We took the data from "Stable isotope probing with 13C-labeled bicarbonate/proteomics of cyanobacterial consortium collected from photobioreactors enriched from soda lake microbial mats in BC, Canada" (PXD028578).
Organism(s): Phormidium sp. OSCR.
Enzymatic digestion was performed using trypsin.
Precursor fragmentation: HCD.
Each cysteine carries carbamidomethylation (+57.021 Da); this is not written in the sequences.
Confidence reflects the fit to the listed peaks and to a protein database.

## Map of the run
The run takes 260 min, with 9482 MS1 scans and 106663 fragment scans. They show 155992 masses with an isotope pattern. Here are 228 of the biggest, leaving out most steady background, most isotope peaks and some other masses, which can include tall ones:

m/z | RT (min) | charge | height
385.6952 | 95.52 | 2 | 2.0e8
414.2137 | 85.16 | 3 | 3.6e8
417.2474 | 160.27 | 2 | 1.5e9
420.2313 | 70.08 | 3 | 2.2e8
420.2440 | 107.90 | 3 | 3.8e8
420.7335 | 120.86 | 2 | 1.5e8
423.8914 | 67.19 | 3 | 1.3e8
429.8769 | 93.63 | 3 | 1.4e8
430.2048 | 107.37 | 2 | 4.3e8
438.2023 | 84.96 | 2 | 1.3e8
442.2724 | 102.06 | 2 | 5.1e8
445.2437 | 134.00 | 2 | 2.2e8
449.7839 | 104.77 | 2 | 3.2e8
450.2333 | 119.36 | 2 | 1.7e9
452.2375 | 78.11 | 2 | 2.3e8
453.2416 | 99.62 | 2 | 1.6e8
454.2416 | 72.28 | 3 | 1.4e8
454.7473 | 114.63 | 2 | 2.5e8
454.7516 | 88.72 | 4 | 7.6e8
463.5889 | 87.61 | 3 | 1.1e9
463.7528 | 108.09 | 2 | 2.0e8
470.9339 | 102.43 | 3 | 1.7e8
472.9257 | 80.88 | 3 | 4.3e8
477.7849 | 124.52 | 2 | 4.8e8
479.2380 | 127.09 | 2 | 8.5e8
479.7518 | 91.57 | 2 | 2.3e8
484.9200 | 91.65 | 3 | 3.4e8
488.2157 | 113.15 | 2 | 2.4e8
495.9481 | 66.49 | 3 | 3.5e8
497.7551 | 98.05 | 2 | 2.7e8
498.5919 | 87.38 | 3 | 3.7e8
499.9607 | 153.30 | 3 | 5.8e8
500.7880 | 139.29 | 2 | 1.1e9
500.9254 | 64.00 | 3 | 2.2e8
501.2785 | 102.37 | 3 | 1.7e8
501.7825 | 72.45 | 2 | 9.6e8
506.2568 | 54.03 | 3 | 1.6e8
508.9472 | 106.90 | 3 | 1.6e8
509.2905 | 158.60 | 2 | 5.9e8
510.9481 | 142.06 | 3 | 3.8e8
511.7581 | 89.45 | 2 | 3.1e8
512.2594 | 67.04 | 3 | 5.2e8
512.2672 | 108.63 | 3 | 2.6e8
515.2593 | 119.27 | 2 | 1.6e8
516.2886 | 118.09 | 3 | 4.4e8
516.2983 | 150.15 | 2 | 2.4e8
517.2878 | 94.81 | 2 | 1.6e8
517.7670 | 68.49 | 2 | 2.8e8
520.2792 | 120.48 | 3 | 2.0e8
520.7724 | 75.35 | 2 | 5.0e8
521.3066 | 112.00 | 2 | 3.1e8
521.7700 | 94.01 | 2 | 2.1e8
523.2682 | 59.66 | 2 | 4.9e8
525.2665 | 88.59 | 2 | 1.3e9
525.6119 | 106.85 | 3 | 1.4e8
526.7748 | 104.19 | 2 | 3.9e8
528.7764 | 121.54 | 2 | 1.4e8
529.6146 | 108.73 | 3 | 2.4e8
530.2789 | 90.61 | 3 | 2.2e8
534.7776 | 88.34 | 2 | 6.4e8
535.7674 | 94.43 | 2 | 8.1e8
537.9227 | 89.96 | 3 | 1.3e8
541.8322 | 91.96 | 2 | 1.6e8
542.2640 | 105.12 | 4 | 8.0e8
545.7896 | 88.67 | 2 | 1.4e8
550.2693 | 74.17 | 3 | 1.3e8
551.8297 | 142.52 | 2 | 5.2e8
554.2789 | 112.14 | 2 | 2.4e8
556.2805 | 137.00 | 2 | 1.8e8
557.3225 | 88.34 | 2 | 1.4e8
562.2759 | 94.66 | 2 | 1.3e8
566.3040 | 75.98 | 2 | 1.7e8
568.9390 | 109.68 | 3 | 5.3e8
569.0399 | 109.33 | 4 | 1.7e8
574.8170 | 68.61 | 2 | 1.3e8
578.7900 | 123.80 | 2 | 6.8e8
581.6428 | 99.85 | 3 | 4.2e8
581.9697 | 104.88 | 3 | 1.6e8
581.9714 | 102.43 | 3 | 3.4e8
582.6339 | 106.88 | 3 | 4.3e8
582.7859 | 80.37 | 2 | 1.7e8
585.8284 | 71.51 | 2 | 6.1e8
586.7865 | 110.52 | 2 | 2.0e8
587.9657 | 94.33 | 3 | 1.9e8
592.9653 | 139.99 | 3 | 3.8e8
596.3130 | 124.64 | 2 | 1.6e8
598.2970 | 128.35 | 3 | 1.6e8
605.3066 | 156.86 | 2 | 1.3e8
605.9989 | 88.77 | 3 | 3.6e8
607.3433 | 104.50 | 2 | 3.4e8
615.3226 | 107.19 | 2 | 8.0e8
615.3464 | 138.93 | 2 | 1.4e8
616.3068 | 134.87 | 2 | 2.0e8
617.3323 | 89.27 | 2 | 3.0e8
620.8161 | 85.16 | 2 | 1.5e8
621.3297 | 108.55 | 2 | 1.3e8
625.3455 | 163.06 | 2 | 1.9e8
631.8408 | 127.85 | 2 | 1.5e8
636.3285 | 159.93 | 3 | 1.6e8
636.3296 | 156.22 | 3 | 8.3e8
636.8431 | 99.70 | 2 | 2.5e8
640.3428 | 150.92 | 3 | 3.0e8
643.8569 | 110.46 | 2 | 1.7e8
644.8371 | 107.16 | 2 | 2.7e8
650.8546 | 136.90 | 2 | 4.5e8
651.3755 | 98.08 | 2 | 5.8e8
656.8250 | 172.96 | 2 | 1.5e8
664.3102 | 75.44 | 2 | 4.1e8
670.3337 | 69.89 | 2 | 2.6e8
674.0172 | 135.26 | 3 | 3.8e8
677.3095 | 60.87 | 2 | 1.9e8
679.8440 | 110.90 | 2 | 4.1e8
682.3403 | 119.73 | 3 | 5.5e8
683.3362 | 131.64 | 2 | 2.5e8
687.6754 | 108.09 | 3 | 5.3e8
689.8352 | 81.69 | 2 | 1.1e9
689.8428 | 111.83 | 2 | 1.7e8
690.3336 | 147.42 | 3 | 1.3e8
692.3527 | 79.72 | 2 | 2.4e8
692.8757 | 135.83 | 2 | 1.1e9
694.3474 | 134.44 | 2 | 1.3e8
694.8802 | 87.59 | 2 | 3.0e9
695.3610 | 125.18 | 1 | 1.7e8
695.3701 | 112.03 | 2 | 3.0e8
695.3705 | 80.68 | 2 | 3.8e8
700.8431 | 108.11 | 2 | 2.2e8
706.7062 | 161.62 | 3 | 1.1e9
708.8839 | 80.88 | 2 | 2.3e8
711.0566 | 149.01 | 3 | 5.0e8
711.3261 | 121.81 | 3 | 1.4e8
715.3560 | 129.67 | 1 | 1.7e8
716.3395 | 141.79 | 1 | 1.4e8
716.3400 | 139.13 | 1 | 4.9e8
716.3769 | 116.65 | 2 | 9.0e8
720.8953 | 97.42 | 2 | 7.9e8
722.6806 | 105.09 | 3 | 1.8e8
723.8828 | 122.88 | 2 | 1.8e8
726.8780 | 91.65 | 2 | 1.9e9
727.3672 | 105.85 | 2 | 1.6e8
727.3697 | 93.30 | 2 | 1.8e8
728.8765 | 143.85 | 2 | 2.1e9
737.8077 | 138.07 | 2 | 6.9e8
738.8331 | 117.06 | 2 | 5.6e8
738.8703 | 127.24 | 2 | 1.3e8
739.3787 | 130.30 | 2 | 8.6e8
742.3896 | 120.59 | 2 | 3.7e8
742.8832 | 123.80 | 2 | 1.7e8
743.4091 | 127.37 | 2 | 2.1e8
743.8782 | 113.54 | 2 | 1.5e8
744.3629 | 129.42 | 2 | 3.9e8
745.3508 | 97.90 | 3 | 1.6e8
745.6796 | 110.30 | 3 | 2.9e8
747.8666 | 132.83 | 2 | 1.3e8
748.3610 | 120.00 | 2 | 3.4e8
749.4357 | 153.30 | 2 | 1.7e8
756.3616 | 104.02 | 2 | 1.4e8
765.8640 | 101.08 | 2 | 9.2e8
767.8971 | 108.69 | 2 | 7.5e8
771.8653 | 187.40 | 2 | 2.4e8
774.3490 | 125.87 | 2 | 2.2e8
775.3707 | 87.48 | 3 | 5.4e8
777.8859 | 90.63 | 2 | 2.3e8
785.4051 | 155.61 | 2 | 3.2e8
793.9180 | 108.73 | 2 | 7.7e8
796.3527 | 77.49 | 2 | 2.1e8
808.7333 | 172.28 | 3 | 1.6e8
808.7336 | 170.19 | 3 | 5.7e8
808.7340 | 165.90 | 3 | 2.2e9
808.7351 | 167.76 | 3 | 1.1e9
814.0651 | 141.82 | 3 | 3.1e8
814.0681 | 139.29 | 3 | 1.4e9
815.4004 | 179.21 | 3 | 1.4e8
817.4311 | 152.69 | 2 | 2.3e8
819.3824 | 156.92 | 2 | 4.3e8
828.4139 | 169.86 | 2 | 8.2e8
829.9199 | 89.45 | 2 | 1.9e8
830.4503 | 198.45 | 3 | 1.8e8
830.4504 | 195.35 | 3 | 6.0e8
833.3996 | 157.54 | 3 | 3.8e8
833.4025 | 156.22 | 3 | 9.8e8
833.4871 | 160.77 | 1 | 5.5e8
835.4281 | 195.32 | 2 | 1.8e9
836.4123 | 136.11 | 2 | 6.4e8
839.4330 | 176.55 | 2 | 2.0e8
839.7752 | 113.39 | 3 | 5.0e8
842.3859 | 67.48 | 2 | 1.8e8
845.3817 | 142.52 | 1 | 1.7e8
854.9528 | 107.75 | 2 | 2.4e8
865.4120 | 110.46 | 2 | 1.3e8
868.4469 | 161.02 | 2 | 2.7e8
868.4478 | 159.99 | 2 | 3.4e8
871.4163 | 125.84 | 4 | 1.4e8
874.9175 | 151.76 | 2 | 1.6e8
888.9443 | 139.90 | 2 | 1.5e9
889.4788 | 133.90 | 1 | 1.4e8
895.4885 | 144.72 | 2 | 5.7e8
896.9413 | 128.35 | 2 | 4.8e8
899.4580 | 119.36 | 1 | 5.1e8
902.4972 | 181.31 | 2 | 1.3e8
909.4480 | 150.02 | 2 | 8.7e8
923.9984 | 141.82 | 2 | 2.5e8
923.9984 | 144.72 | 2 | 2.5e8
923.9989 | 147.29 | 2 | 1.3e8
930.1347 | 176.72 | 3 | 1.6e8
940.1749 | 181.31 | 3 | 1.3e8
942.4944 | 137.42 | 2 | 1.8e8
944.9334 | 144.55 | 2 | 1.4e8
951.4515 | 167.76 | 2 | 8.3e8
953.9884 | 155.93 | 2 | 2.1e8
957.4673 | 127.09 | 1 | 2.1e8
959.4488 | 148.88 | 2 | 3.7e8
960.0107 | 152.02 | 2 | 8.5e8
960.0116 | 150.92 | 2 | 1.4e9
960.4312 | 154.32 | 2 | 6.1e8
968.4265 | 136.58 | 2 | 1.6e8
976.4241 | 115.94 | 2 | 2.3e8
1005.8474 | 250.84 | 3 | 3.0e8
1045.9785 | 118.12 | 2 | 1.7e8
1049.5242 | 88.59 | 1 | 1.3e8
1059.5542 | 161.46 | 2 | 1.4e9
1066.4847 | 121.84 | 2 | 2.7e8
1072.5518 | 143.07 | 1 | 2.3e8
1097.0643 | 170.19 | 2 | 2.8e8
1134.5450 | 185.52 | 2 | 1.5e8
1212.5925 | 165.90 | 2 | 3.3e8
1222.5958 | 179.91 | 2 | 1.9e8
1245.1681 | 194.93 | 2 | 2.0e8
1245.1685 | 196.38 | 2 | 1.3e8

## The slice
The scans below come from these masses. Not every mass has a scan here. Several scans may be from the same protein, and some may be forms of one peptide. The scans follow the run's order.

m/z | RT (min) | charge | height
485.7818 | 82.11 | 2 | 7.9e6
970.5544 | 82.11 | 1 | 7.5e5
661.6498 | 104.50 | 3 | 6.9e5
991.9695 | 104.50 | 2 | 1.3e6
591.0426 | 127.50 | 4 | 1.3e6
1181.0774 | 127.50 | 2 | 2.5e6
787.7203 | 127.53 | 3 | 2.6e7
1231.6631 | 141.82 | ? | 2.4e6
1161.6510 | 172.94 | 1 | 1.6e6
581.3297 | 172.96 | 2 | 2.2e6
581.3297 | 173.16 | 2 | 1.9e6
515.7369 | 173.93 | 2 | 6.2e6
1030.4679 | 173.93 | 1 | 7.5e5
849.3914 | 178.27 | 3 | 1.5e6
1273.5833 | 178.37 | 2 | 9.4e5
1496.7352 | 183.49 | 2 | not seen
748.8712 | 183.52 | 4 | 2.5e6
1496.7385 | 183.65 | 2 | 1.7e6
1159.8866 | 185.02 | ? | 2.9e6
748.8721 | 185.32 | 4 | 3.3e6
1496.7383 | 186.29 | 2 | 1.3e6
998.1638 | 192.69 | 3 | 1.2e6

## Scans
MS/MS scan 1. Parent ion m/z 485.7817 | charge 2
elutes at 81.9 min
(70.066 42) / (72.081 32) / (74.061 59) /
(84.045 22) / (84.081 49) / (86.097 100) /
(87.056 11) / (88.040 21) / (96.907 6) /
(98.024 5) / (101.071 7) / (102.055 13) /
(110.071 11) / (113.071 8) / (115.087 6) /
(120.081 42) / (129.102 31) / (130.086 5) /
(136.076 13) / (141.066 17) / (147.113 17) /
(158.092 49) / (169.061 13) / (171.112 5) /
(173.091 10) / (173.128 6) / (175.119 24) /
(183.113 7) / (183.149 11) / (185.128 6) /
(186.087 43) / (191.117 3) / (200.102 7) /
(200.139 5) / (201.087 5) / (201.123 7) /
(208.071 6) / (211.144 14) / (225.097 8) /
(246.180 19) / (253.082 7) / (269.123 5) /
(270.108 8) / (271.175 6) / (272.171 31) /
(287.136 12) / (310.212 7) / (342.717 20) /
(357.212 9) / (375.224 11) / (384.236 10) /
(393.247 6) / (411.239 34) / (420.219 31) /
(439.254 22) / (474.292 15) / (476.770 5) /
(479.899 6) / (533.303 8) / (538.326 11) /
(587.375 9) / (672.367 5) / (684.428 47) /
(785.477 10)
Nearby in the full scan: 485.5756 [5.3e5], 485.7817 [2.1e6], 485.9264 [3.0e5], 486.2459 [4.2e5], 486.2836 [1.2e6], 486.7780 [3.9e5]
What it could be:
* NATPLVEVK 0.99
Interpreted peaks: 70.066 imm P, 72.081 imm V, 74.061 imm T, 84.045 imm E-H2O, 84.081 imm K-NH3, 86.097 imm L/I, 87.056 a1, 102.055 imm E, 129.102 y1-H2O, 130.086 y1-NH3, 147.113 y1, 158.092 a2, 169.061 b2-NH3, 173.091 int. AT, 183.149 int. PL-CO, 186.087 b2, 211.144 int. PL, 246.180 y2, 269.123 b3-H2O, 270.108 b3-NH3, 287.136 b3, 310.212 int. PLV, 342.717 y6²⁺, 357.212 y3-H2O, 375.224 y3, 384.236 y7-H2O²⁺, 439.254 int. PLVE, 474.292 y4, 538.326 int. PLVEV, 587.375 y5, 684.428 y6, 785.477 y7

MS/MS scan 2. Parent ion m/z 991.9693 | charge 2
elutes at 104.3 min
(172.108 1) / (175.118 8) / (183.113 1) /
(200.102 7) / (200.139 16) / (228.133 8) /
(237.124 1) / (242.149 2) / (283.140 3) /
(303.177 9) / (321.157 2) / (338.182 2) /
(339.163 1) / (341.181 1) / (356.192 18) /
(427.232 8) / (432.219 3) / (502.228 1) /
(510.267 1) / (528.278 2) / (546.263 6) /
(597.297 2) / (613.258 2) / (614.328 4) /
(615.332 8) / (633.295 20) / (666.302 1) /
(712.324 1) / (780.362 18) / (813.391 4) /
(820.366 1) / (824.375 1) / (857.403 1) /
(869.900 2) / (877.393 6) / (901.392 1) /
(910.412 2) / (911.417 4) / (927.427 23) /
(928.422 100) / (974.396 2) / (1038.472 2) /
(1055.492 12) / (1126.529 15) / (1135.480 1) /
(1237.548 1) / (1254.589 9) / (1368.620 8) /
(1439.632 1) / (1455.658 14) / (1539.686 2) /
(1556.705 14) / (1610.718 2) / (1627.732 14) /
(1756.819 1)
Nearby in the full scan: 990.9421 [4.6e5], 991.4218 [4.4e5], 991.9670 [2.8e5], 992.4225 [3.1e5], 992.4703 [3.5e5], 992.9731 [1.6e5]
What it could be:
* NLQATSNQAQFFSNEQR 0.99
Interpreted peaks: 172.108 int. QA-CO, 175.118 y1, 200.102 int. QA, 200.139 a2, 228.133 b2, 242.149 int. LQ, 303.177 y2, 338.182 b3-H2O, 339.163 b3-NH3, 356.192 b3, 427.232 b4, 432.219 y3, 510.267 b5-H2O, 528.278 b5, 546.263 y4, 597.297 b6-H2O, 633.295 y5, 712.324 b7-NH3, 780.362 y6, 857.403 b8, 869.900 y15-NH3²⁺, 910.412 y7-NH3, 911.417 b9-NH3, 927.427 y7, 1038.472 y8-NH3, 1055.492 y8, 1126.529 y9, 1237.548 y10-NH3, 1254.589 y10, 1368.620 y11, 1455.658 y12, 1539.686 y13-NH3, 1556.705 y13, 1610.718 y14-NH3, 1627.732 y14

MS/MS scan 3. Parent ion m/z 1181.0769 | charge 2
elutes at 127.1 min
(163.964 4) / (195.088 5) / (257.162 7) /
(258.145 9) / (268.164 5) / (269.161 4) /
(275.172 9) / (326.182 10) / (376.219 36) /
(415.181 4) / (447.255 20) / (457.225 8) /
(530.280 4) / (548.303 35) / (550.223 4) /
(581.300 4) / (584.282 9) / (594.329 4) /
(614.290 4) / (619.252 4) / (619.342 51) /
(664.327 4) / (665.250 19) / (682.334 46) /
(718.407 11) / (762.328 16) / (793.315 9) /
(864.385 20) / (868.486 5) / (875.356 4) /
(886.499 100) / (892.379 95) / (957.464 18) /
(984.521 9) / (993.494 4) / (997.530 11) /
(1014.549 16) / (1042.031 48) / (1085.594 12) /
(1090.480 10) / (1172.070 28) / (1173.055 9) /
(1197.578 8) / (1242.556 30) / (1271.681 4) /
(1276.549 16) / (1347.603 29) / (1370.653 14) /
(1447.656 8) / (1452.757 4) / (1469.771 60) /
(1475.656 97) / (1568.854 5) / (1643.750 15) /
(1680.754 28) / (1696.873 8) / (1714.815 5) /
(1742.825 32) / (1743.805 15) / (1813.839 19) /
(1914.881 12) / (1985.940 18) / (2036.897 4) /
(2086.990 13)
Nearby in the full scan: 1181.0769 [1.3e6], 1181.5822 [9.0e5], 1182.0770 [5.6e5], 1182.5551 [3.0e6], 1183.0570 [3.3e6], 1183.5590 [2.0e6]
What it could be:
* YDDRDQVPTWAQPAVATATQK 0.99
Interpreted peaks: 257.162 y2-H2O, 258.145 y2-NH3, 268.164 int. PAV, 275.172 y2, 376.219 y3, 447.255 y4, 548.303 y5, 550.223 b4, 584.282 int. PTWAQ, 619.342 y6, 665.250 b5, 718.407 y7, 793.315 b6, 864.385 a7, 868.486 y9-H2O, 875.356 b7-NH3, 886.499 y9, 892.379 b7, 984.521 y18²⁺, 997.530 y10-NH3, 1014.549 y10, 1042.031 y19²⁺, 1085.594 y11, 1090.480 b9, 1172.070 parent-H2O²⁺, 1271.681 y12, 1276.549 b10, 1347.603 b11, 1447.656 a12, 1452.757 y14-NH3, 1469.771 y14, 1475.656 b12, 1568.854 y15, 1643.750 b14, 1696.873 y16, 1714.815 a15, 1742.825 b15, 1813.839 b16, 1914.881 b17, 1985.940 b18, 2086.990 b19

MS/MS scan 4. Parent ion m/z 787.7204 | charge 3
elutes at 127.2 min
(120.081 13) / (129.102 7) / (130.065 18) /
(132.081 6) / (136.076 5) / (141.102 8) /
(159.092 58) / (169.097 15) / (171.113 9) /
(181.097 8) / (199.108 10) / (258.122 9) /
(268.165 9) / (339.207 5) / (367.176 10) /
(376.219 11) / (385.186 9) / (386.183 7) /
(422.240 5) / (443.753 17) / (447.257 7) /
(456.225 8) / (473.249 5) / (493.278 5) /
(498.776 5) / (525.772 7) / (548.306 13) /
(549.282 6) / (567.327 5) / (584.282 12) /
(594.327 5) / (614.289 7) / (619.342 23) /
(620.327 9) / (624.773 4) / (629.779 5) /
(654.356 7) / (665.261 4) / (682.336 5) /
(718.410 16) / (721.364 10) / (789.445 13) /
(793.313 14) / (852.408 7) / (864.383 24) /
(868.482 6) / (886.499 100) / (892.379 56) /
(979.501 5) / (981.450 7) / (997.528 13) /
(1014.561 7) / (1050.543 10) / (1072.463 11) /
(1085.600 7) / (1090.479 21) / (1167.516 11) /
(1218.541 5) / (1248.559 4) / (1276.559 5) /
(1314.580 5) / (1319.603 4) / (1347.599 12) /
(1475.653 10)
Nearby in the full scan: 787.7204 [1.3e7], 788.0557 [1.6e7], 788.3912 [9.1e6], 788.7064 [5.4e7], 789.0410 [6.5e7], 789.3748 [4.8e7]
Same neutral mass as scan 3, at another charge and at about the same time. Recurring here: that scan's y3, y4, y5, y6, y7, y9, y10 and y11.
What it could be:
* YDDRDQVPTWAQPAVATATQK 0.99
Interpreted peaks: 129.102 y1-H2O, 136.076 imm Y, 141.102 int. PA-CO, 159.092 imm W, 169.097 int. PA, 171.113 int. AV, 181.097 int. PT-H2O, 199.108 int. PT, 258.122 int. WA, 268.165 int. PAV, 367.176 int. PTW-H2O, 376.219 y3, 385.186 int. PTW, 386.183 int. WAQ, 443.753 y9²⁺, 447.257 y4, 456.225 int. PTWA, 498.776 y10-H2O²⁺, 548.306 y5, 584.282 int. PTWAQ, 619.342 y6, 629.779 b10-H2O²⁺, 718.410 y7, 789.445 y8, 793.313 b6, 864.383 a7, 868.482 y9-H2O, 886.499 y9, 892.379 b7, 997.528 y10-NH3, 1014.561 y10, 1072.463 b9-H2O, 1085.600 y11, 1090.479 b9, 1248.559 a10, 1276.559 b10, 1319.603 a11, 1347.599 b11, 1475.653 b12
Likely interfering peptide: RPDVVSPGGNAFGEEMTATCLR, charge 3, m/z 788.71; its peaks: 549.282 y4, 567.327 b5, 654.356 b6, 721.364 y6, 852.408 y7, 979.501 b10, 981.450 y8, 1167.516 y10, 1314.580 y11

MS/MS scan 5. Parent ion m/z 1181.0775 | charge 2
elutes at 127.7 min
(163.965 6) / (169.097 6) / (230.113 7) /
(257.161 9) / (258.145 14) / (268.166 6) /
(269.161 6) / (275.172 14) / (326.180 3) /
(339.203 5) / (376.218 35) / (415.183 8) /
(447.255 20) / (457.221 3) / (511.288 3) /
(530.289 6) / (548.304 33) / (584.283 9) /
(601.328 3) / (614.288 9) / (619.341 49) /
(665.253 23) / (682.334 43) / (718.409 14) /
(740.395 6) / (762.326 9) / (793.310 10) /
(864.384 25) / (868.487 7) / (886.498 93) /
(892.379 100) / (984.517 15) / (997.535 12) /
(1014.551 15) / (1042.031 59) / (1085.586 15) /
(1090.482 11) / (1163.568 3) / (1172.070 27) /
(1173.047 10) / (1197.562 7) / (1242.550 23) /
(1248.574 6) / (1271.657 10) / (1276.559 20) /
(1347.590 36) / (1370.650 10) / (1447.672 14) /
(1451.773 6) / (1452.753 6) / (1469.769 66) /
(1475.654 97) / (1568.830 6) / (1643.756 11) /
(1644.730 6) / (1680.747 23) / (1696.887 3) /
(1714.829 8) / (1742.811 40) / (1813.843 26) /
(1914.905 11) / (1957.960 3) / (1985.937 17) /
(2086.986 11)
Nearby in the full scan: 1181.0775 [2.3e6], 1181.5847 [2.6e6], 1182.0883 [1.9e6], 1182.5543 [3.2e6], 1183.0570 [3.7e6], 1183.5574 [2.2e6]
The same neutral mass as scan 4, in a different charge state and at about the same time. Recurring here: scan 4's y3, y4, y5, y6, y7, y9, y10 and y11.
What it could be:
* YDDRDQVPTWAQPAVATATQK 0.99
Interpreted peaks: 169.097 int. PA, 230.113 int. TQ, 257.161 y2-H2O, 258.145 y2-NH3, 268.166 int. PAV, 275.172 y2, 339.203 int. PAVA, 376.218 y3, 447.255 y4, 511.288 int. PAVATA, 530.289 y5-H2O, 548.304 y5, 584.283 int. PTWAQ, 601.328 y6-H2O, 619.341 y6, 665.253 b5, 718.409 y7, 793.310 b6, 864.384 a7, 868.487 y9-H2O, 886.498 y9, 892.379 b7, 984.517 y18²⁺, 997.535 y10-NH3, 1014.551 y10, 1042.031 y19²⁺, 1085.586 y11, 1090.482 b9, 1172.070 parent-H2O²⁺, 1276.559 b10, 1347.590 b11, 1451.773 y14-H2O, 1452.753 y14-NH3, 1469.769 y14, 1475.654 b12, 1568.830 y15, 1643.756 b14, 1696.887 y16, 1742.811 b15, 1813.843 b16, 1914.905 b17, 1985.937 b18, 2086.986 b19

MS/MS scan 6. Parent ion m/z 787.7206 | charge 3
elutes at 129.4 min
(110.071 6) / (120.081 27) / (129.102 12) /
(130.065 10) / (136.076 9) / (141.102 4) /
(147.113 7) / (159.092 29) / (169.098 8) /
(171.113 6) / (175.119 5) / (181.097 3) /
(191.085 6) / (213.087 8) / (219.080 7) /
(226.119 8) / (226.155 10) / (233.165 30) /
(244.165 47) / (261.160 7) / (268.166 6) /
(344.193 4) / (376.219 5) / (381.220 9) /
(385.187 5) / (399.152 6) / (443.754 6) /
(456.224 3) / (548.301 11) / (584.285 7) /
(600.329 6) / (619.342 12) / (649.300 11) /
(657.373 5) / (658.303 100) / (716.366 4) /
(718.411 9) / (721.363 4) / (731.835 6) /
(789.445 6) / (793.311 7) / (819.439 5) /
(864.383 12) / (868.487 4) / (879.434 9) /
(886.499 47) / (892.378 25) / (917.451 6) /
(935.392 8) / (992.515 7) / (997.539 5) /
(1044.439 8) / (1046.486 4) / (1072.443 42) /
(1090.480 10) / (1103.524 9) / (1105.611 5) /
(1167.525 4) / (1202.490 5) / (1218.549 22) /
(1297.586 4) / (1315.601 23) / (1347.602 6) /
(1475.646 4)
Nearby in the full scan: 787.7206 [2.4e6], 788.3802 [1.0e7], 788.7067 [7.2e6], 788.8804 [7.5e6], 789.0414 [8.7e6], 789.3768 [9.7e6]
Same neutral mass as scan 5, in a different charge state, but 2 min later. Recurring here: that scan's b9, b11, b12, y3, y5, y6, y7 and y9.
What it could be:
* YDDRDQVPTWAQPAVATATQK 0.99
Interpreted peaks: 129.102 y1-H2O, 136.076 imm Y, 147.113 y1, 159.092 imm W, 268.166 int. PAV, 376.219 y3, 385.187 int. PTW, 443.754 y9²⁺, 456.224 int. PTWA, 548.301 y5, 584.285 int. PTWAQ, 619.342 y6, 718.411 y7, 789.445 y8, 793.311 b6, 864.383 a7, 868.487 y9-H2O, 886.499 y9, 892.378 b7, 997.539 y10-NH3, 1090.480 b9, 1347.602 b11, 1475.646 b12

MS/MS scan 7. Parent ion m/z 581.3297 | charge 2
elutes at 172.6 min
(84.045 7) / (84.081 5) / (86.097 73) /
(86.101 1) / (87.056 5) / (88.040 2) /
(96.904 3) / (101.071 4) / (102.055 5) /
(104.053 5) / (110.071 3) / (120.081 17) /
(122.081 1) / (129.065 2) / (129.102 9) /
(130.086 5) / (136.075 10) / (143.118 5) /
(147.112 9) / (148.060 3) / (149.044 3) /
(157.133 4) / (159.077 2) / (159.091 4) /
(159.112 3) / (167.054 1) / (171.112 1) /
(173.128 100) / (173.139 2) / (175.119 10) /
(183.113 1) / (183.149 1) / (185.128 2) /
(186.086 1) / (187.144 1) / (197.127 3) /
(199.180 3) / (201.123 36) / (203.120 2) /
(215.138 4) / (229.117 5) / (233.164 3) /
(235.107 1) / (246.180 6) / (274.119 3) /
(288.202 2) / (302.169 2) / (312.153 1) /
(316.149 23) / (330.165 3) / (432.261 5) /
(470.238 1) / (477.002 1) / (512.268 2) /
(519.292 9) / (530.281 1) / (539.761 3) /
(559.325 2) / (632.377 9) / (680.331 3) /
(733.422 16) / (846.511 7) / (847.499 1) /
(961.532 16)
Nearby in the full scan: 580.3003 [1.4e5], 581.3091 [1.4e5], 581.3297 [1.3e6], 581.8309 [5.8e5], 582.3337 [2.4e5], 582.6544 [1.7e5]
What it could be:
* SLDLTLSWVK 0.99
Interpreted peaks: 84.081 imm K-NH3, 86.097 imm L/I, 88.040 imm D, 129.102 y1-H2O, 130.086 y1-NH3, 147.112 y1, 159.091 imm W, 173.128 a2, 183.113 b2-H2O, 187.144 int. LT-CO, 197.127 int. LT-H2O, 201.123 b2, 215.138 int. LT, 229.117 int. LD, 246.180 y2, 274.119 int. SW, 302.169 int. TLS, 312.153 int. DLT-H2O, 316.149 b3, 330.165 int. DLT, 432.261 y3, 512.268 b5-H2O, 519.292 y4, 530.281 b5, 632.377 y5, 733.422 y6, 846.511 y7, 961.532 y8

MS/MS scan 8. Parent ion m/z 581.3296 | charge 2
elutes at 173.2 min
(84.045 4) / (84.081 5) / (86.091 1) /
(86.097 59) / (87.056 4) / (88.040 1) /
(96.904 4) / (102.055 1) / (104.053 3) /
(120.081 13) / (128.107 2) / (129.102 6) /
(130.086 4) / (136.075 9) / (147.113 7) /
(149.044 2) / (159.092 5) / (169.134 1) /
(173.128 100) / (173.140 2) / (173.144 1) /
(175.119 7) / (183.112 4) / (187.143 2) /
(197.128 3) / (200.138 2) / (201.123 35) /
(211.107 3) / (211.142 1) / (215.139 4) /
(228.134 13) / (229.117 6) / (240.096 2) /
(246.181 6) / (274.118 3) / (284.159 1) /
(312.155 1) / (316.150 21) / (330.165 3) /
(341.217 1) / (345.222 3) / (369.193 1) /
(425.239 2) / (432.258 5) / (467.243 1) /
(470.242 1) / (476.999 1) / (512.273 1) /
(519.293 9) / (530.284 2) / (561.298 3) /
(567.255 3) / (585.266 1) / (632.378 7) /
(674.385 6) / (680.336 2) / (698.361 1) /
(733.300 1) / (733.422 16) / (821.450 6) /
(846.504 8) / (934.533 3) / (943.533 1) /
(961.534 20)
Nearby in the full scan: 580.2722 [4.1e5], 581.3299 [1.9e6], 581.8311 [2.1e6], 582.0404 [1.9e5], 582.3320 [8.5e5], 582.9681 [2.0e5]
Same precursor as scan 7. Recurring here: that scan's y1, y2, y3, y4, y5, y6, y7 and y8.
What it could be:
* SLDLTLSWVK 0.99
Interpreted peaks: 84.081 imm K-NH3, 86.097 imm L/I, 88.040 imm D, 129.102 y1-H2O, 130.086 y1-NH3, 147.113 y1, 159.092 imm W, 173.128 a2, 183.112 b2-H2O, 187.143 int. LT-CO, 197.128 int. LT-H2O, 201.123 b2, 215.139 int. LT, 229.117 int. LD, 246.181 y2, 274.118 int. SW, 312.155 int. DLT-H2O, 316.150 b3, 330.165 int. DLT, 432.258 y3, 512.273 b5-H2O, 519.293 y4, 530.284 b5, 632.378 y5, 733.422 y6, 846.504 y7, 943.533 y8-H2O, 961.534 y8

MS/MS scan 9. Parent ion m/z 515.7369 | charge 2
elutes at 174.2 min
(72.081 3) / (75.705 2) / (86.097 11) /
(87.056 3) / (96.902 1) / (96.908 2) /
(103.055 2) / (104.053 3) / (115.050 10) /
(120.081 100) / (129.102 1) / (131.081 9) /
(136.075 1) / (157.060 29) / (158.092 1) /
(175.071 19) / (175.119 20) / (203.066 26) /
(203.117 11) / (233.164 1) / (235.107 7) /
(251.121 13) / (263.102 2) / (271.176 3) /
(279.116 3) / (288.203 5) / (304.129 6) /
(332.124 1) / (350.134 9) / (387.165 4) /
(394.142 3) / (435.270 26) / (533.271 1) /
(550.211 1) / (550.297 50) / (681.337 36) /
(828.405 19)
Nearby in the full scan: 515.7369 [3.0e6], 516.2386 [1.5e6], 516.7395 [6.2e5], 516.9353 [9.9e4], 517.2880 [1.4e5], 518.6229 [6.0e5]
What it could be:
* SDFMDFLR 0.99
Interpreted peaks: 86.097 imm L/I, 104.053 imm M, 120.081 imm F, 158.092 y1-NH3, 175.071 a2, 175.119 y1, 203.066 b2, 235.107 int. DF-CO, 251.121 int. FM-CO, 263.102 int. DF, 271.176 y2-NH3, 279.116 int. FM, 288.203 y2, 332.124 b3-H2O, 350.134 b3, 394.142 int. DFM, 435.270 y3, 533.271 y4-NH3, 550.297 y4, 681.337 y5, 828.405 y6

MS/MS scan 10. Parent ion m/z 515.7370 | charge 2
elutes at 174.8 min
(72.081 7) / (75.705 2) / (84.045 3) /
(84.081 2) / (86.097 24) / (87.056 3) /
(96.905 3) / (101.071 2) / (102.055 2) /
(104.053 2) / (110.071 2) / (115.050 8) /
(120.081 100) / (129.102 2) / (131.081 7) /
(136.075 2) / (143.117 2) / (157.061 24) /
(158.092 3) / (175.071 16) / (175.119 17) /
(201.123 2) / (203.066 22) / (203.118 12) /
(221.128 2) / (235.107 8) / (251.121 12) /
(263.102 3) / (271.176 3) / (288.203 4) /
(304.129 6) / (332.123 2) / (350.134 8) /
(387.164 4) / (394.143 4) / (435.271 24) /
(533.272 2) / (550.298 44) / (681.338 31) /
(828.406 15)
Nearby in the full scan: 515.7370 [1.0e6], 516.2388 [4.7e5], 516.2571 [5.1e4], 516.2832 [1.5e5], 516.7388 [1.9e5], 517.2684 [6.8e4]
Same precursor as scan 9. The peaks in common include that scan's b2, b3, y1, y2, y3, y4, y5 and y6.
What it could be:
* SDFMDFLR 0.99
Interpreted peaks: 86.097 imm L/I, 104.053 imm M, 120.081 imm F, 158.092 y1-NH3, 175.071 a2, 175.119 y1, 203.066 b2, 235.107 int. DF-CO, 263.102 int. DF, 271.176 y2-NH3, 288.203 y2, 332.123 b3-H2O, 350.134 b3, 394.143 int. DFM, 435.271 y3, 533.272 y4-NH3, 550.298 y4, 681.338 y5, 828.406 y6

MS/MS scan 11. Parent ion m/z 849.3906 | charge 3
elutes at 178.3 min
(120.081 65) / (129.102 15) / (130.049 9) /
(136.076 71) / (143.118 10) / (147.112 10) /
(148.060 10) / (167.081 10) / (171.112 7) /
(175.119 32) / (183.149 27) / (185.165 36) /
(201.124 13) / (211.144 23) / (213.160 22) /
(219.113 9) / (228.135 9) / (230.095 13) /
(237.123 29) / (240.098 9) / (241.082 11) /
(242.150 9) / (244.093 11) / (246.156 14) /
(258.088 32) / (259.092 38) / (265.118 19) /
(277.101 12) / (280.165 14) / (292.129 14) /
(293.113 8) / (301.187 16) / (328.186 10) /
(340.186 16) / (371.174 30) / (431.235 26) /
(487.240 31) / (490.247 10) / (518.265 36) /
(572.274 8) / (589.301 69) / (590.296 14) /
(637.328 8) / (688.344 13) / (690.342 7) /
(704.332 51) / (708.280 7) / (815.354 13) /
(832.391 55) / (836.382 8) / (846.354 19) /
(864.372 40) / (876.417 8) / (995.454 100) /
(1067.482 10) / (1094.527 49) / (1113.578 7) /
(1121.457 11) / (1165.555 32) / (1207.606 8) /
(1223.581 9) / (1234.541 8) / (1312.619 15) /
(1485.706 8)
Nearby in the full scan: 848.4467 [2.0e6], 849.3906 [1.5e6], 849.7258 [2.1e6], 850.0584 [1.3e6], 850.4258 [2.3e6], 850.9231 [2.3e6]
What it could be:
* TYEQGEGVPCLFAVYQDASGQAR 0.99
Interpreted peaks: 120.081 imm F, 136.076 imm Y, 143.118 int. AV-CO, 171.112 int. AV, 175.119 y1, 219.113 int. FA, 237.123 a2, 244.093 int. QD, 246.156 y2, 265.118 b2, 292.129 int. YQ, 293.113 int. YE, 371.174 int. PCL, 431.235 y4, 518.265 y5, 572.274 y6-NH3, 589.301 y6, 688.344 int. PCLFAV, 704.332 y7, 708.280 b6, 832.391 y8, 836.382 a8, 846.354 b8-H2O, 864.372 b8, 995.454 y9, 1094.527 y10, 1121.457 b10, 1165.555 y11, 1234.541 b11, 1312.619 y12

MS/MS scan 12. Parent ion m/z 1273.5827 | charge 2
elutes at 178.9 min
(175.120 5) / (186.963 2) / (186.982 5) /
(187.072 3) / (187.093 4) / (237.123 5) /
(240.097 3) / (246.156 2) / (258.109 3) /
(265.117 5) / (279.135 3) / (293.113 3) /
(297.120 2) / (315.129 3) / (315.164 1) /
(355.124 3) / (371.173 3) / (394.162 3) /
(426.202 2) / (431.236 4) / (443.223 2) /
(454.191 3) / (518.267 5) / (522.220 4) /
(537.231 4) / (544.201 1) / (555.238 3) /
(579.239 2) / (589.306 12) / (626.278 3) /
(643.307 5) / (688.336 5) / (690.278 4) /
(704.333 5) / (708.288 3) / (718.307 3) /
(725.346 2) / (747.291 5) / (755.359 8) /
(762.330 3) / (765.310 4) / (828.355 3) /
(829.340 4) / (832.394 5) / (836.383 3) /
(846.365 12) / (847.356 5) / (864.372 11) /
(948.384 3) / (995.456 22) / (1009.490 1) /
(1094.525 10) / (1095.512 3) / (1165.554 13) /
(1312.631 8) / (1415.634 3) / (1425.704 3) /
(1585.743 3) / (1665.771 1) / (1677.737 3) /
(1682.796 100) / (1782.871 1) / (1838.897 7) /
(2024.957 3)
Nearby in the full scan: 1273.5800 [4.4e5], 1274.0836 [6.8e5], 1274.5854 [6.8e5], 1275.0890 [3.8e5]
Same neutral mass as scan 11, in a different charge state. Shared peaks include that scan's y5, y6, y7, y8, y9, y10, y11 and y12.
What it could be:
* TYEQGEGVPCLFAVYQDASGQAR 0.99
Interpreted peaks: 175.120 y1, 187.072 int. GE, 237.123 a2, 240.097 int. EQ-H2O, 246.156 y2, 258.109 int. EQ, 265.117 b2, 293.113 int. YE, 297.120 int. EQG-H2O, 315.129 int. EQG, 371.173 int. PCL, 394.162 b3, 431.236 y4, 518.267 y5, 522.220 b4, 579.239 b5, 589.306 y6, 690.278 b6-H2O, 704.333 y7, 708.288 b6, 747.291 b7-H2O, 765.310 b7, 832.394 y8, 836.383 a8, 846.365 b8-H2O, 847.356 b8-NH3, 864.372 b8, 995.456 y9, 1094.525 y10, 1165.554 y11, 1312.631 y12, 1425.704 y13, 1585.743 y14, 1665.771 y15-NH3, 1682.796 y15, 1838.897 y17, 2024.957 y19

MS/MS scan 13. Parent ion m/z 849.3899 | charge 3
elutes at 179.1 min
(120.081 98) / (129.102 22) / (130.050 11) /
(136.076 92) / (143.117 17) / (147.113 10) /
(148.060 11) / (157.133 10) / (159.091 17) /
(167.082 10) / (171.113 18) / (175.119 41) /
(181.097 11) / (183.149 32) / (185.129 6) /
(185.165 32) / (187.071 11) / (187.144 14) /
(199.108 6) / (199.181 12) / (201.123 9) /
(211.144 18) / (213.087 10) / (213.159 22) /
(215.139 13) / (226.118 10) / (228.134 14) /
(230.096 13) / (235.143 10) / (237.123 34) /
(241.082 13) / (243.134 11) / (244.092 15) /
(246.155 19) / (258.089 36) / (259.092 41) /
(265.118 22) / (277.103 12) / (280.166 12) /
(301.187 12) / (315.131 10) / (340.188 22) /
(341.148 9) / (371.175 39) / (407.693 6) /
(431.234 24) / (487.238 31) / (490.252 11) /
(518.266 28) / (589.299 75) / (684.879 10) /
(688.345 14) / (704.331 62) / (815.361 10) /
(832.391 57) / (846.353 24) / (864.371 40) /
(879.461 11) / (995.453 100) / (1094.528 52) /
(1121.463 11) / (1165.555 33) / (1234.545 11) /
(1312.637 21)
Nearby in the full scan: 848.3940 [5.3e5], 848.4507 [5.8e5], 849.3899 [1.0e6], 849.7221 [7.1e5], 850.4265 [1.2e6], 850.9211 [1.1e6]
The same precursor as scan 11. Recurring here: scan 11's y5, y6, y7, y8, y9, y10, y11 and y12.
What it could be:
* TYEQGEGVPCLFAVYQDASGQAR 0.99
Interpreted peaks: 120.081 imm F, 136.076 imm Y, 143.117 int. AV-CO, 171.113 int. AV, 175.119 y1, 187.071 int. GE, 230.096 int. PC-CO, 237.123 a2, 244.092 int. QD, 246.155 y2, 258.089 int. PC, 265.118 b2, 315.131 int. EQG, 371.175 int. PCL, 407.693 y8-H2O²⁺, 431.234 y4, 518.266 y5, 589.299 y6, 688.345 int. PCLFAV, 704.331 y7, 815.361 y8-NH3, 832.391 y8, 846.353 b8-H2O, 864.371 b8, 995.453 y9, 1094.528 y10, 1121.463 b10, 1165.555 y11, 1234.545 b11, 1312.637 y12

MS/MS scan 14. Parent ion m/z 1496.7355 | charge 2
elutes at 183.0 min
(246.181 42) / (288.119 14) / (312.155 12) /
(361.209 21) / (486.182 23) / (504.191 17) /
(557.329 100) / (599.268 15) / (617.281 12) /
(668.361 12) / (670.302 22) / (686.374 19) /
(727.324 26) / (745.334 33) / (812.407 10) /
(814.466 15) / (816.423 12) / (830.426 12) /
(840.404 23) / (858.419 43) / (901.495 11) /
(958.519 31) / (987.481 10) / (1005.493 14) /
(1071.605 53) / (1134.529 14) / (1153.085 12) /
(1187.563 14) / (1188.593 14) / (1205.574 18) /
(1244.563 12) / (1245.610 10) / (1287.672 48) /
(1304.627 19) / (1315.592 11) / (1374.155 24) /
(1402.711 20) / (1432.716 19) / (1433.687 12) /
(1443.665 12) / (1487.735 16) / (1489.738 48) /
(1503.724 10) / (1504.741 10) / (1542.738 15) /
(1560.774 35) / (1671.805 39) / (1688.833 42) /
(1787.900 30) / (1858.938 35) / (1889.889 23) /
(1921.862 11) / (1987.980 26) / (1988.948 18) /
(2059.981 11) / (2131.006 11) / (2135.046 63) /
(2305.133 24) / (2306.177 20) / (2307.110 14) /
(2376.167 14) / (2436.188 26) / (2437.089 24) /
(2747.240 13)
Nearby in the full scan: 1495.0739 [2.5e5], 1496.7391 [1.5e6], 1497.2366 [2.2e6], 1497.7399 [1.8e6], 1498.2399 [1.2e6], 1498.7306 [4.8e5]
What it could be:
* SE[+14.0157]SGEIAGIFEAVQASDTDLGSKEPVDVK 0.45
* SESGE[+14.0157]IAGIFEAVQASDTDLGSKEPVDVK 0.45
* none of these 0.10
Positional isomers that this scan does not fully resolve.
Interpreted peaks for the leading candidate: 246.181 y2, 288.119 int. E[+14.0157]SG, 312.155 int. PVD, 361.209 y3, 486.182 b5-H2O, 504.191 b5, 557.329 y5, 599.268 b6-H2O, 617.281 b6, 668.361 y6-H2O, 670.302 b7-H2O, 686.374 y6, 727.324 b8-H2O, 745.334 b8, 814.466 y7, 830.426 a9, 840.404 b9-H2O, 858.419 b9, 901.495 y8, 958.519 y9, 987.481 b10-H2O, 1005.493 b10, 1071.605 y10, 1134.529 b11, 1153.085 y22²⁺, 1187.563 b12-H2O, 1188.593 y23²⁺, 1205.574 b12, 1287.672 y12, 1304.627 b13, 1374.155 b27²⁺, 1402.711 y13, 1432.716 b14, 1487.735 parent-H2O²⁺, 1489.738 y14, 1503.724 b15, 1542.738 y15-H2O, 1560.774 y15, 1671.805 y16-NH3, 1688.833 y16, 1787.900 y17, 1858.938 y18, 1921.862 b19, 1987.980 y19, 2135.046 y20, 2305.133 y22, 2307.110 b23, 2376.167 y23, 2436.188 b24, 2747.240 b27

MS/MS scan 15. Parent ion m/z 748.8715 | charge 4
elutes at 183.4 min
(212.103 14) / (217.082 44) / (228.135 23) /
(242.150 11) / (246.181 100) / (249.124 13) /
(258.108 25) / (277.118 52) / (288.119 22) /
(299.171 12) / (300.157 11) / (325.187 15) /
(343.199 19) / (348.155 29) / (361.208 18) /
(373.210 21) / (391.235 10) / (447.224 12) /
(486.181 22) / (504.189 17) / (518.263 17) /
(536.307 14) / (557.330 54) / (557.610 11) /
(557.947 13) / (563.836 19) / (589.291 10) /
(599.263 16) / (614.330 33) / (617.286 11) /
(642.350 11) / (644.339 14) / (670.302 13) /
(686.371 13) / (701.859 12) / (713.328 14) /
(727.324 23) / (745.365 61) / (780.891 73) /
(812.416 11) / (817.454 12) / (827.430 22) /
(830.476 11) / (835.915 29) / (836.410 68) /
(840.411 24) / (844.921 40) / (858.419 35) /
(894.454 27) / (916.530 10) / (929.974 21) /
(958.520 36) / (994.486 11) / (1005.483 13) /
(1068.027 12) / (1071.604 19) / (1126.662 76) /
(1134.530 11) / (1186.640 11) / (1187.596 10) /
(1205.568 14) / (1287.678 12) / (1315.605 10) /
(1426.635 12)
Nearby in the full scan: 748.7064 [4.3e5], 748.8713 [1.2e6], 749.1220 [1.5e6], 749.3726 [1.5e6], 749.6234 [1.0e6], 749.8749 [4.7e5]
What it could be:
* SESGE[+14.0157]IAGIFEAVQASDTDLGSKEPVDVK 0.80
* SE[+14.0157]SGEIAGIFEAVQASDTDLGSKEPVDVK 0.05
* none of these 0.15
Positional isomers that this scan does not fully resolve.
Interpreted peaks for the leading candidate: 217.082 b2, 228.135 int. VQ, 242.150 int. IAG, 246.181 y2, 249.124 int. FE-CO, 277.118 int. FE, 288.119 int. SGE[+14.0157], 299.171 int. AVQ, 300.157 int. EAV, 343.199 y3-H2O, 348.155 int. FEA, 361.208 y3, 447.224 int. GIFE, 486.181 b5-H2O, 504.189 b5, 536.307 y10²⁺, 557.330 y5, 599.263 b6-H2O, 644.339 y12²⁺, 670.302 b7-H2O, 686.371 y6, 701.859 y13²⁺, 727.324 b8-H2O, 745.365 y14²⁺, 780.891 y15²⁺, 835.915 y16-H2O²⁺, 836.410 y16-NH3²⁺, 840.411 b9-H2O, 844.921 y16²⁺, 858.419 b9, 894.454 y17²⁺, 929.974 y18²⁺, 958.520 y9, 994.486 y19²⁺, 1005.483 b10, 1068.027 y20²⁺, 1071.604 y10, 1134.530 b11, 1186.640 y11, 1205.568 b12, 1287.678 y12

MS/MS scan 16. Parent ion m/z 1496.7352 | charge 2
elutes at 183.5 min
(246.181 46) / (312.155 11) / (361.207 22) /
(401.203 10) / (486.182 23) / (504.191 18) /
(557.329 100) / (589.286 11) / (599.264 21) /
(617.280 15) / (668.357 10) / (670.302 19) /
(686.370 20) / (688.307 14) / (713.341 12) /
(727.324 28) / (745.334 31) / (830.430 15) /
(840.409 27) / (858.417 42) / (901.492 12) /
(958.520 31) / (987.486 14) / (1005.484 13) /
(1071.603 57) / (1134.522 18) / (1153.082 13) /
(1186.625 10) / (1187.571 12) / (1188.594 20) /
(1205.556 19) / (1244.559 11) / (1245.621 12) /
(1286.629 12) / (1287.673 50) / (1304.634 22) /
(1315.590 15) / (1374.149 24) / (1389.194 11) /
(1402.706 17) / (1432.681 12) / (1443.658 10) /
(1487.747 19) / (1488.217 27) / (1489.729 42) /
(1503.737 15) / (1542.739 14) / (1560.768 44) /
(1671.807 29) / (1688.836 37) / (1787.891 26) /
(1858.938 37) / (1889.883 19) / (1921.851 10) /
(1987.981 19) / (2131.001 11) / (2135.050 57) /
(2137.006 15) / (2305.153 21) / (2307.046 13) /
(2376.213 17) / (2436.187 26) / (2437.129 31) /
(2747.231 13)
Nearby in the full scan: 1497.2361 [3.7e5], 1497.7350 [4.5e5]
What it could be:
* SESGE[+14.0157]IAGIFEAVQASDTDLGSKEPVDVK 0.45
* SE[+14.0157]SGEIAGIFEAVQASDTDLGSKEPVDVK 0.45
* none of these 0.10
Positional isomers that this scan does not fully resolve.
Interpreted peaks for the leading candidate: 246.181 y2, 312.155 int. PVD, 361.207 y3, 401.203 int. SGE[+14.0157]I, 486.182 b5-H2O, 504.191 b5, 557.329 y5, 599.264 b6-H2O, 617.280 b6, 668.357 y6-H2O, 670.302 b7-H2O, 686.370 y6, 688.307 b7, 727.324 b8-H2O, 745.334 b8, 840.409 b9-H2O, 858.417 b9, 901.492 y8, 958.520 y9, 987.486 b10-H2O, 1005.484 b10, 1071.603 y10, 1134.522 b11, 1153.082 y22²⁺, 1186.625 y11, 1187.571 b12-H2O, 1188.594 y23²⁺, 1205.556 b12, 1286.629 b13-H2O, 1287.673 y12, 1304.634 b13, 1374.149 b27²⁺, 1402.706 y13, 1432.681 b14, 1487.747 parent-H2O²⁺, 1488.217 parent-NH3²⁺, 1489.729 y14, 1503.737 b15, 1542.739 y15-H2O, 1560.768 y15, 1671.807 y16-NH3, 1688.836 y16, 1787.891 y17, 1858.938 y18, 1921.851 b19, 1987.981 y19, 2135.050 y20, 2305.153 y22, 2376.213 y23

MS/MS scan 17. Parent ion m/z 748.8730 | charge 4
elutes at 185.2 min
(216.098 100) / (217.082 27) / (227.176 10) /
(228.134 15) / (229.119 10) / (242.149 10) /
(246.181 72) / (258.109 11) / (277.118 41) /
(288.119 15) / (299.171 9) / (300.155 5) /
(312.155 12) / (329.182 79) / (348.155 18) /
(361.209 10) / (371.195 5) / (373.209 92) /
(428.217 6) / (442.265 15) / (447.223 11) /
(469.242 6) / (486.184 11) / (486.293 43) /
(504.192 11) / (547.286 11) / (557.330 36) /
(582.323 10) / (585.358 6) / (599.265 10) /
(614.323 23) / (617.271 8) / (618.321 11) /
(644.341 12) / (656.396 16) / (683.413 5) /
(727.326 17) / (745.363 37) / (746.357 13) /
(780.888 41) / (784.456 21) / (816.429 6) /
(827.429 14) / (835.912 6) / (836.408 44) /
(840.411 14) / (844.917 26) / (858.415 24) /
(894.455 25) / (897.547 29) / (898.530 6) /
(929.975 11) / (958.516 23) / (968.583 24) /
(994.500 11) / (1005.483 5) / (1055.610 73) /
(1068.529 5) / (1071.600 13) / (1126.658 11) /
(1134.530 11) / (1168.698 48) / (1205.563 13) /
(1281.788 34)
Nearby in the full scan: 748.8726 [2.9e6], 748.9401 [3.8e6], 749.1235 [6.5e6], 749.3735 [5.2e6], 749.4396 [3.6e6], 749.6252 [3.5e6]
What it could be:
* SESGE[+14.0157]IAGIFEAVQASDTDLGSKEPVDVK 0.80
* SE[+14.0157]SGEIAGIFEAVQASDTDLGSKEPVDVK 0.10
* none of these 0.10
Positional isomers that this scan does not fully resolve.
Interpreted peaks for the leading candidate: 217.082 b2, 242.149 int. IAG, 246.181 y2, 288.119 int. SGE[+14.0157], 299.171 int. AVQ, 300.155 int. EAV, 312.155 int. PVD, 348.155 int. FEA, 361.209 y3, 442.265 y4-H2O, 447.223 int. GIFE, 486.184 b5-H2O, 504.192 b5, 557.330 y5, 599.265 b6-H2O, 617.271 b6, 644.341 y12²⁺, 727.326 b8-H2O, 745.363 y14²⁺, 780.888 y15²⁺, 835.912 y16-H2O²⁺, 836.408 y16-NH3²⁺, 840.411 b9-H2O, 844.917 y16²⁺, 858.415 b9, 894.455 y17²⁺, 929.975 y18²⁺, 958.516 y9, 994.500 y19²⁺, 1005.483 b10, 1071.600 y10, 1134.530 b11, 1205.563 b12

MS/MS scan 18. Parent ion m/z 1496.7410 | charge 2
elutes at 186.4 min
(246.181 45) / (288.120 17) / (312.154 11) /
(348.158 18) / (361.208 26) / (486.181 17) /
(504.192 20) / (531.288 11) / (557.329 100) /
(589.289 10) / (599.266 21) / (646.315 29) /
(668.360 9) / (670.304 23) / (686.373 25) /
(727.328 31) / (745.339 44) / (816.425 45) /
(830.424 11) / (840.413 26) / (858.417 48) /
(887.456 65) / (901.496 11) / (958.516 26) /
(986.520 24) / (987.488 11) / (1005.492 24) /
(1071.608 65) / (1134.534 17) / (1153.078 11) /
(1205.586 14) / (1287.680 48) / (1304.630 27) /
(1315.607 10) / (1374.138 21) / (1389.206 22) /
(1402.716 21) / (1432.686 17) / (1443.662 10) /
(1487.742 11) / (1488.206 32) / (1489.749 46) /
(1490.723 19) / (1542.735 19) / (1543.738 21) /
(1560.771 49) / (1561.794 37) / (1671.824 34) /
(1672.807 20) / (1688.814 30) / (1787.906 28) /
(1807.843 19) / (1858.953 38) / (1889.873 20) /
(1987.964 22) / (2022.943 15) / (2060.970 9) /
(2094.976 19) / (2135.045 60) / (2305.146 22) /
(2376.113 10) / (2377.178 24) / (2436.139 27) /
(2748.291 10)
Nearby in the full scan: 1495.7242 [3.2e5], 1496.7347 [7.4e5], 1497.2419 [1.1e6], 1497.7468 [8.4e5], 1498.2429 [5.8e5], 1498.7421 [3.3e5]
What it could be:
* SE[+14.0157]SGEIAGIFEAVQASDTDLGSKEPVDVK 0.45
* SESGE[+14.0157]IAGIFEAVQASDTDLGSKEPVDVK 0.45
* none of these 0.10
Positional isomers that this scan does not fully resolve.
Interpreted peaks for the leading candidate: 246.181 y2, 288.120 int. E[+14.0157]SG, 312.154 int. PVD, 348.158 int. FEA, 361.208 y3, 486.181 b5-H2O, 504.192 b5, 557.329 y5, 599.266 b6-H2O, 668.360 y6-H2O, 670.304 b7-H2O, 686.373 y6, 727.328 b8-H2O, 745.339 b8, 830.424 a9, 840.413 b9-H2O, 858.417 b9, 901.496 y8, 958.516 y9, 987.488 b10-H2O, 1005.492 b10, 1071.608 y10, 1134.534 b11, 1153.078 y22²⁺, 1205.586 b12, 1287.680 y12, 1304.630 b13, 1374.138 b27²⁺, 1402.716 y13, 1432.686 b14, 1487.742 parent-H2O²⁺, 1488.206 parent-NH3²⁺, 1489.749 y14, 1542.735 y15-H2O, 1543.738 y15-NH3, 1560.771 y15, 1671.824 y16-NH3, 1688.814 y16, 1787.906 y17, 1858.953 y18, 1987.964 y19, 2135.045 y20, 2305.146 y22, 2436.139 b24

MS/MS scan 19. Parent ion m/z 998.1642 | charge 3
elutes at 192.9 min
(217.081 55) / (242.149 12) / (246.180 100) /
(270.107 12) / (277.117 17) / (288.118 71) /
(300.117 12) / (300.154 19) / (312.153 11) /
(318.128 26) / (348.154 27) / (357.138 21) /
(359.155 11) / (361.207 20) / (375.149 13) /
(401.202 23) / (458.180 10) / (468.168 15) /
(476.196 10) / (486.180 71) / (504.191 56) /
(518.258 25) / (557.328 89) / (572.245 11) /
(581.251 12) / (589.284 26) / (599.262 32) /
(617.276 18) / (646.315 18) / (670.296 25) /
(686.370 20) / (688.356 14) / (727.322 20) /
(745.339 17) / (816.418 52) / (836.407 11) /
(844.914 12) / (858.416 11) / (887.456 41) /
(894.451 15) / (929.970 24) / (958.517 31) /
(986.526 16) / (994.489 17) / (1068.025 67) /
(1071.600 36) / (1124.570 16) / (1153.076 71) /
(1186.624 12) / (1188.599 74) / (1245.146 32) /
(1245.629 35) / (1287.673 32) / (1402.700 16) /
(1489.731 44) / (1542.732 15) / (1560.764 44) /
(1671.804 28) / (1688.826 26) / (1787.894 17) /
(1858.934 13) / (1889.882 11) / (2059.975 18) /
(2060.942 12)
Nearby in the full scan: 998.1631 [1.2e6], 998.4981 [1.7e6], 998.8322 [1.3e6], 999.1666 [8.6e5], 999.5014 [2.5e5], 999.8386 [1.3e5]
What it could be:
* SE[+14.0157]SGEIAGIFEAVQASDTDLGSKEPVDVK 0.50
* none of these 0.50
Interpreted peaks: 217.081 int. DT, 242.149 int. IAG, 246.180 y2, 270.107 int. E[+14.0157]SG-H2O, 277.117 int. FE, 288.118 int. E[+14.0157]SG, 300.117 b3-H2O, 300.154 int. GEI, 312.153 int. PVD, 318.128 b3, 348.154 int. FEA, 357.138 b4-H2O, 361.207 y3, 375.149 b4, 476.196 a5, 486.180 b5-H2O, 504.191 b5, 557.328 y5, 589.284 a6, 599.262 b6-H2O, 617.276 b6, 670.296 b7-H2O, 686.370 y6, 727.322 b8-H2O, 745.339 b8, 836.407 y16-NH3²⁺, 844.914 y16²⁺, 858.416 b9, 894.451 y17²⁺, 929.970 y18²⁺, 958.517 y9, 994.489 y19²⁺, 1068.025 y20²⁺, 1071.600 y10, 1124.570 y21²⁺, 1153.076 y22²⁺, 1186.624 y11, 1188.599 y23²⁺, 1245.146 y24²⁺, 1287.673 y12, 1402.700 y13, 1489.731 y14, 1560.764 y15, 1671.804 y16-NH3, 1688.826 y16, 1787.894 y17, 1858.934 y18

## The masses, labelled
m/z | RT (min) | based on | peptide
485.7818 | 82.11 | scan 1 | NATPLVEVK
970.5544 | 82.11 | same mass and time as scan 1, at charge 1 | NATPLVEVK
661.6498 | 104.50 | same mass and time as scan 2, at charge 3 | NLQATSNQAQFFSNEQR
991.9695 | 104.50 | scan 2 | NLQATSNQAQFFSNEQR
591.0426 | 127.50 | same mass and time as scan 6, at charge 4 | YDDRDQVPTWAQPAVATATQK
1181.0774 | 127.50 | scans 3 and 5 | YDDRDQVPTWAQPAVATATQK
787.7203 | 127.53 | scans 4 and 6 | YDDRDQVPTWAQPAVATATQK
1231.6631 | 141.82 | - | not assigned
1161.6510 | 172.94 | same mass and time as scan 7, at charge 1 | SLDLTLSWVK
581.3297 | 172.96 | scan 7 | SLDLTLSWVK
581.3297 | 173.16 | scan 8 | SLDLTLSWVK
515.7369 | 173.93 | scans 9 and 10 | SDFMDFLR
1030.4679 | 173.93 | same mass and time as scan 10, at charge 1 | SDFMDFLR
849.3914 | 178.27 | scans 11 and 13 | TYEQGEGVPCLFAVYQDASGQAR
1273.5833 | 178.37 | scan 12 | TYEQGEGVPCLFAVYQDASGQAR
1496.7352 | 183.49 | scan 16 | SESGE[+14.0157]IAGIFEAVQASDTDLGSKEPVDVK (site uncertain)
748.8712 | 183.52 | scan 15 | SESGE[+14.0157]IAGIFEAVQASDTDLGSKEPVDVK (site uncertain)
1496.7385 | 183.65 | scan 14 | SE[+14.0157]SGEIAGIFEAVQASDTDLGSKEPVDVK (site uncertain)
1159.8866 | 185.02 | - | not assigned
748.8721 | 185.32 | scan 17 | SESGE[+14.0157]IAGIFEAVQASDTDLGSKEPVDVK (site uncertain)
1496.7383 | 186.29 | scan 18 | SE[+14.0157]SGEIAGIFEAVQASDTDLGSKEPVDVK (site uncertain)
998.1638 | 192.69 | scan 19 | SE[+14.0157]SGEIAGIFEAVQASDTDLGSKEPVDVK (uncertain)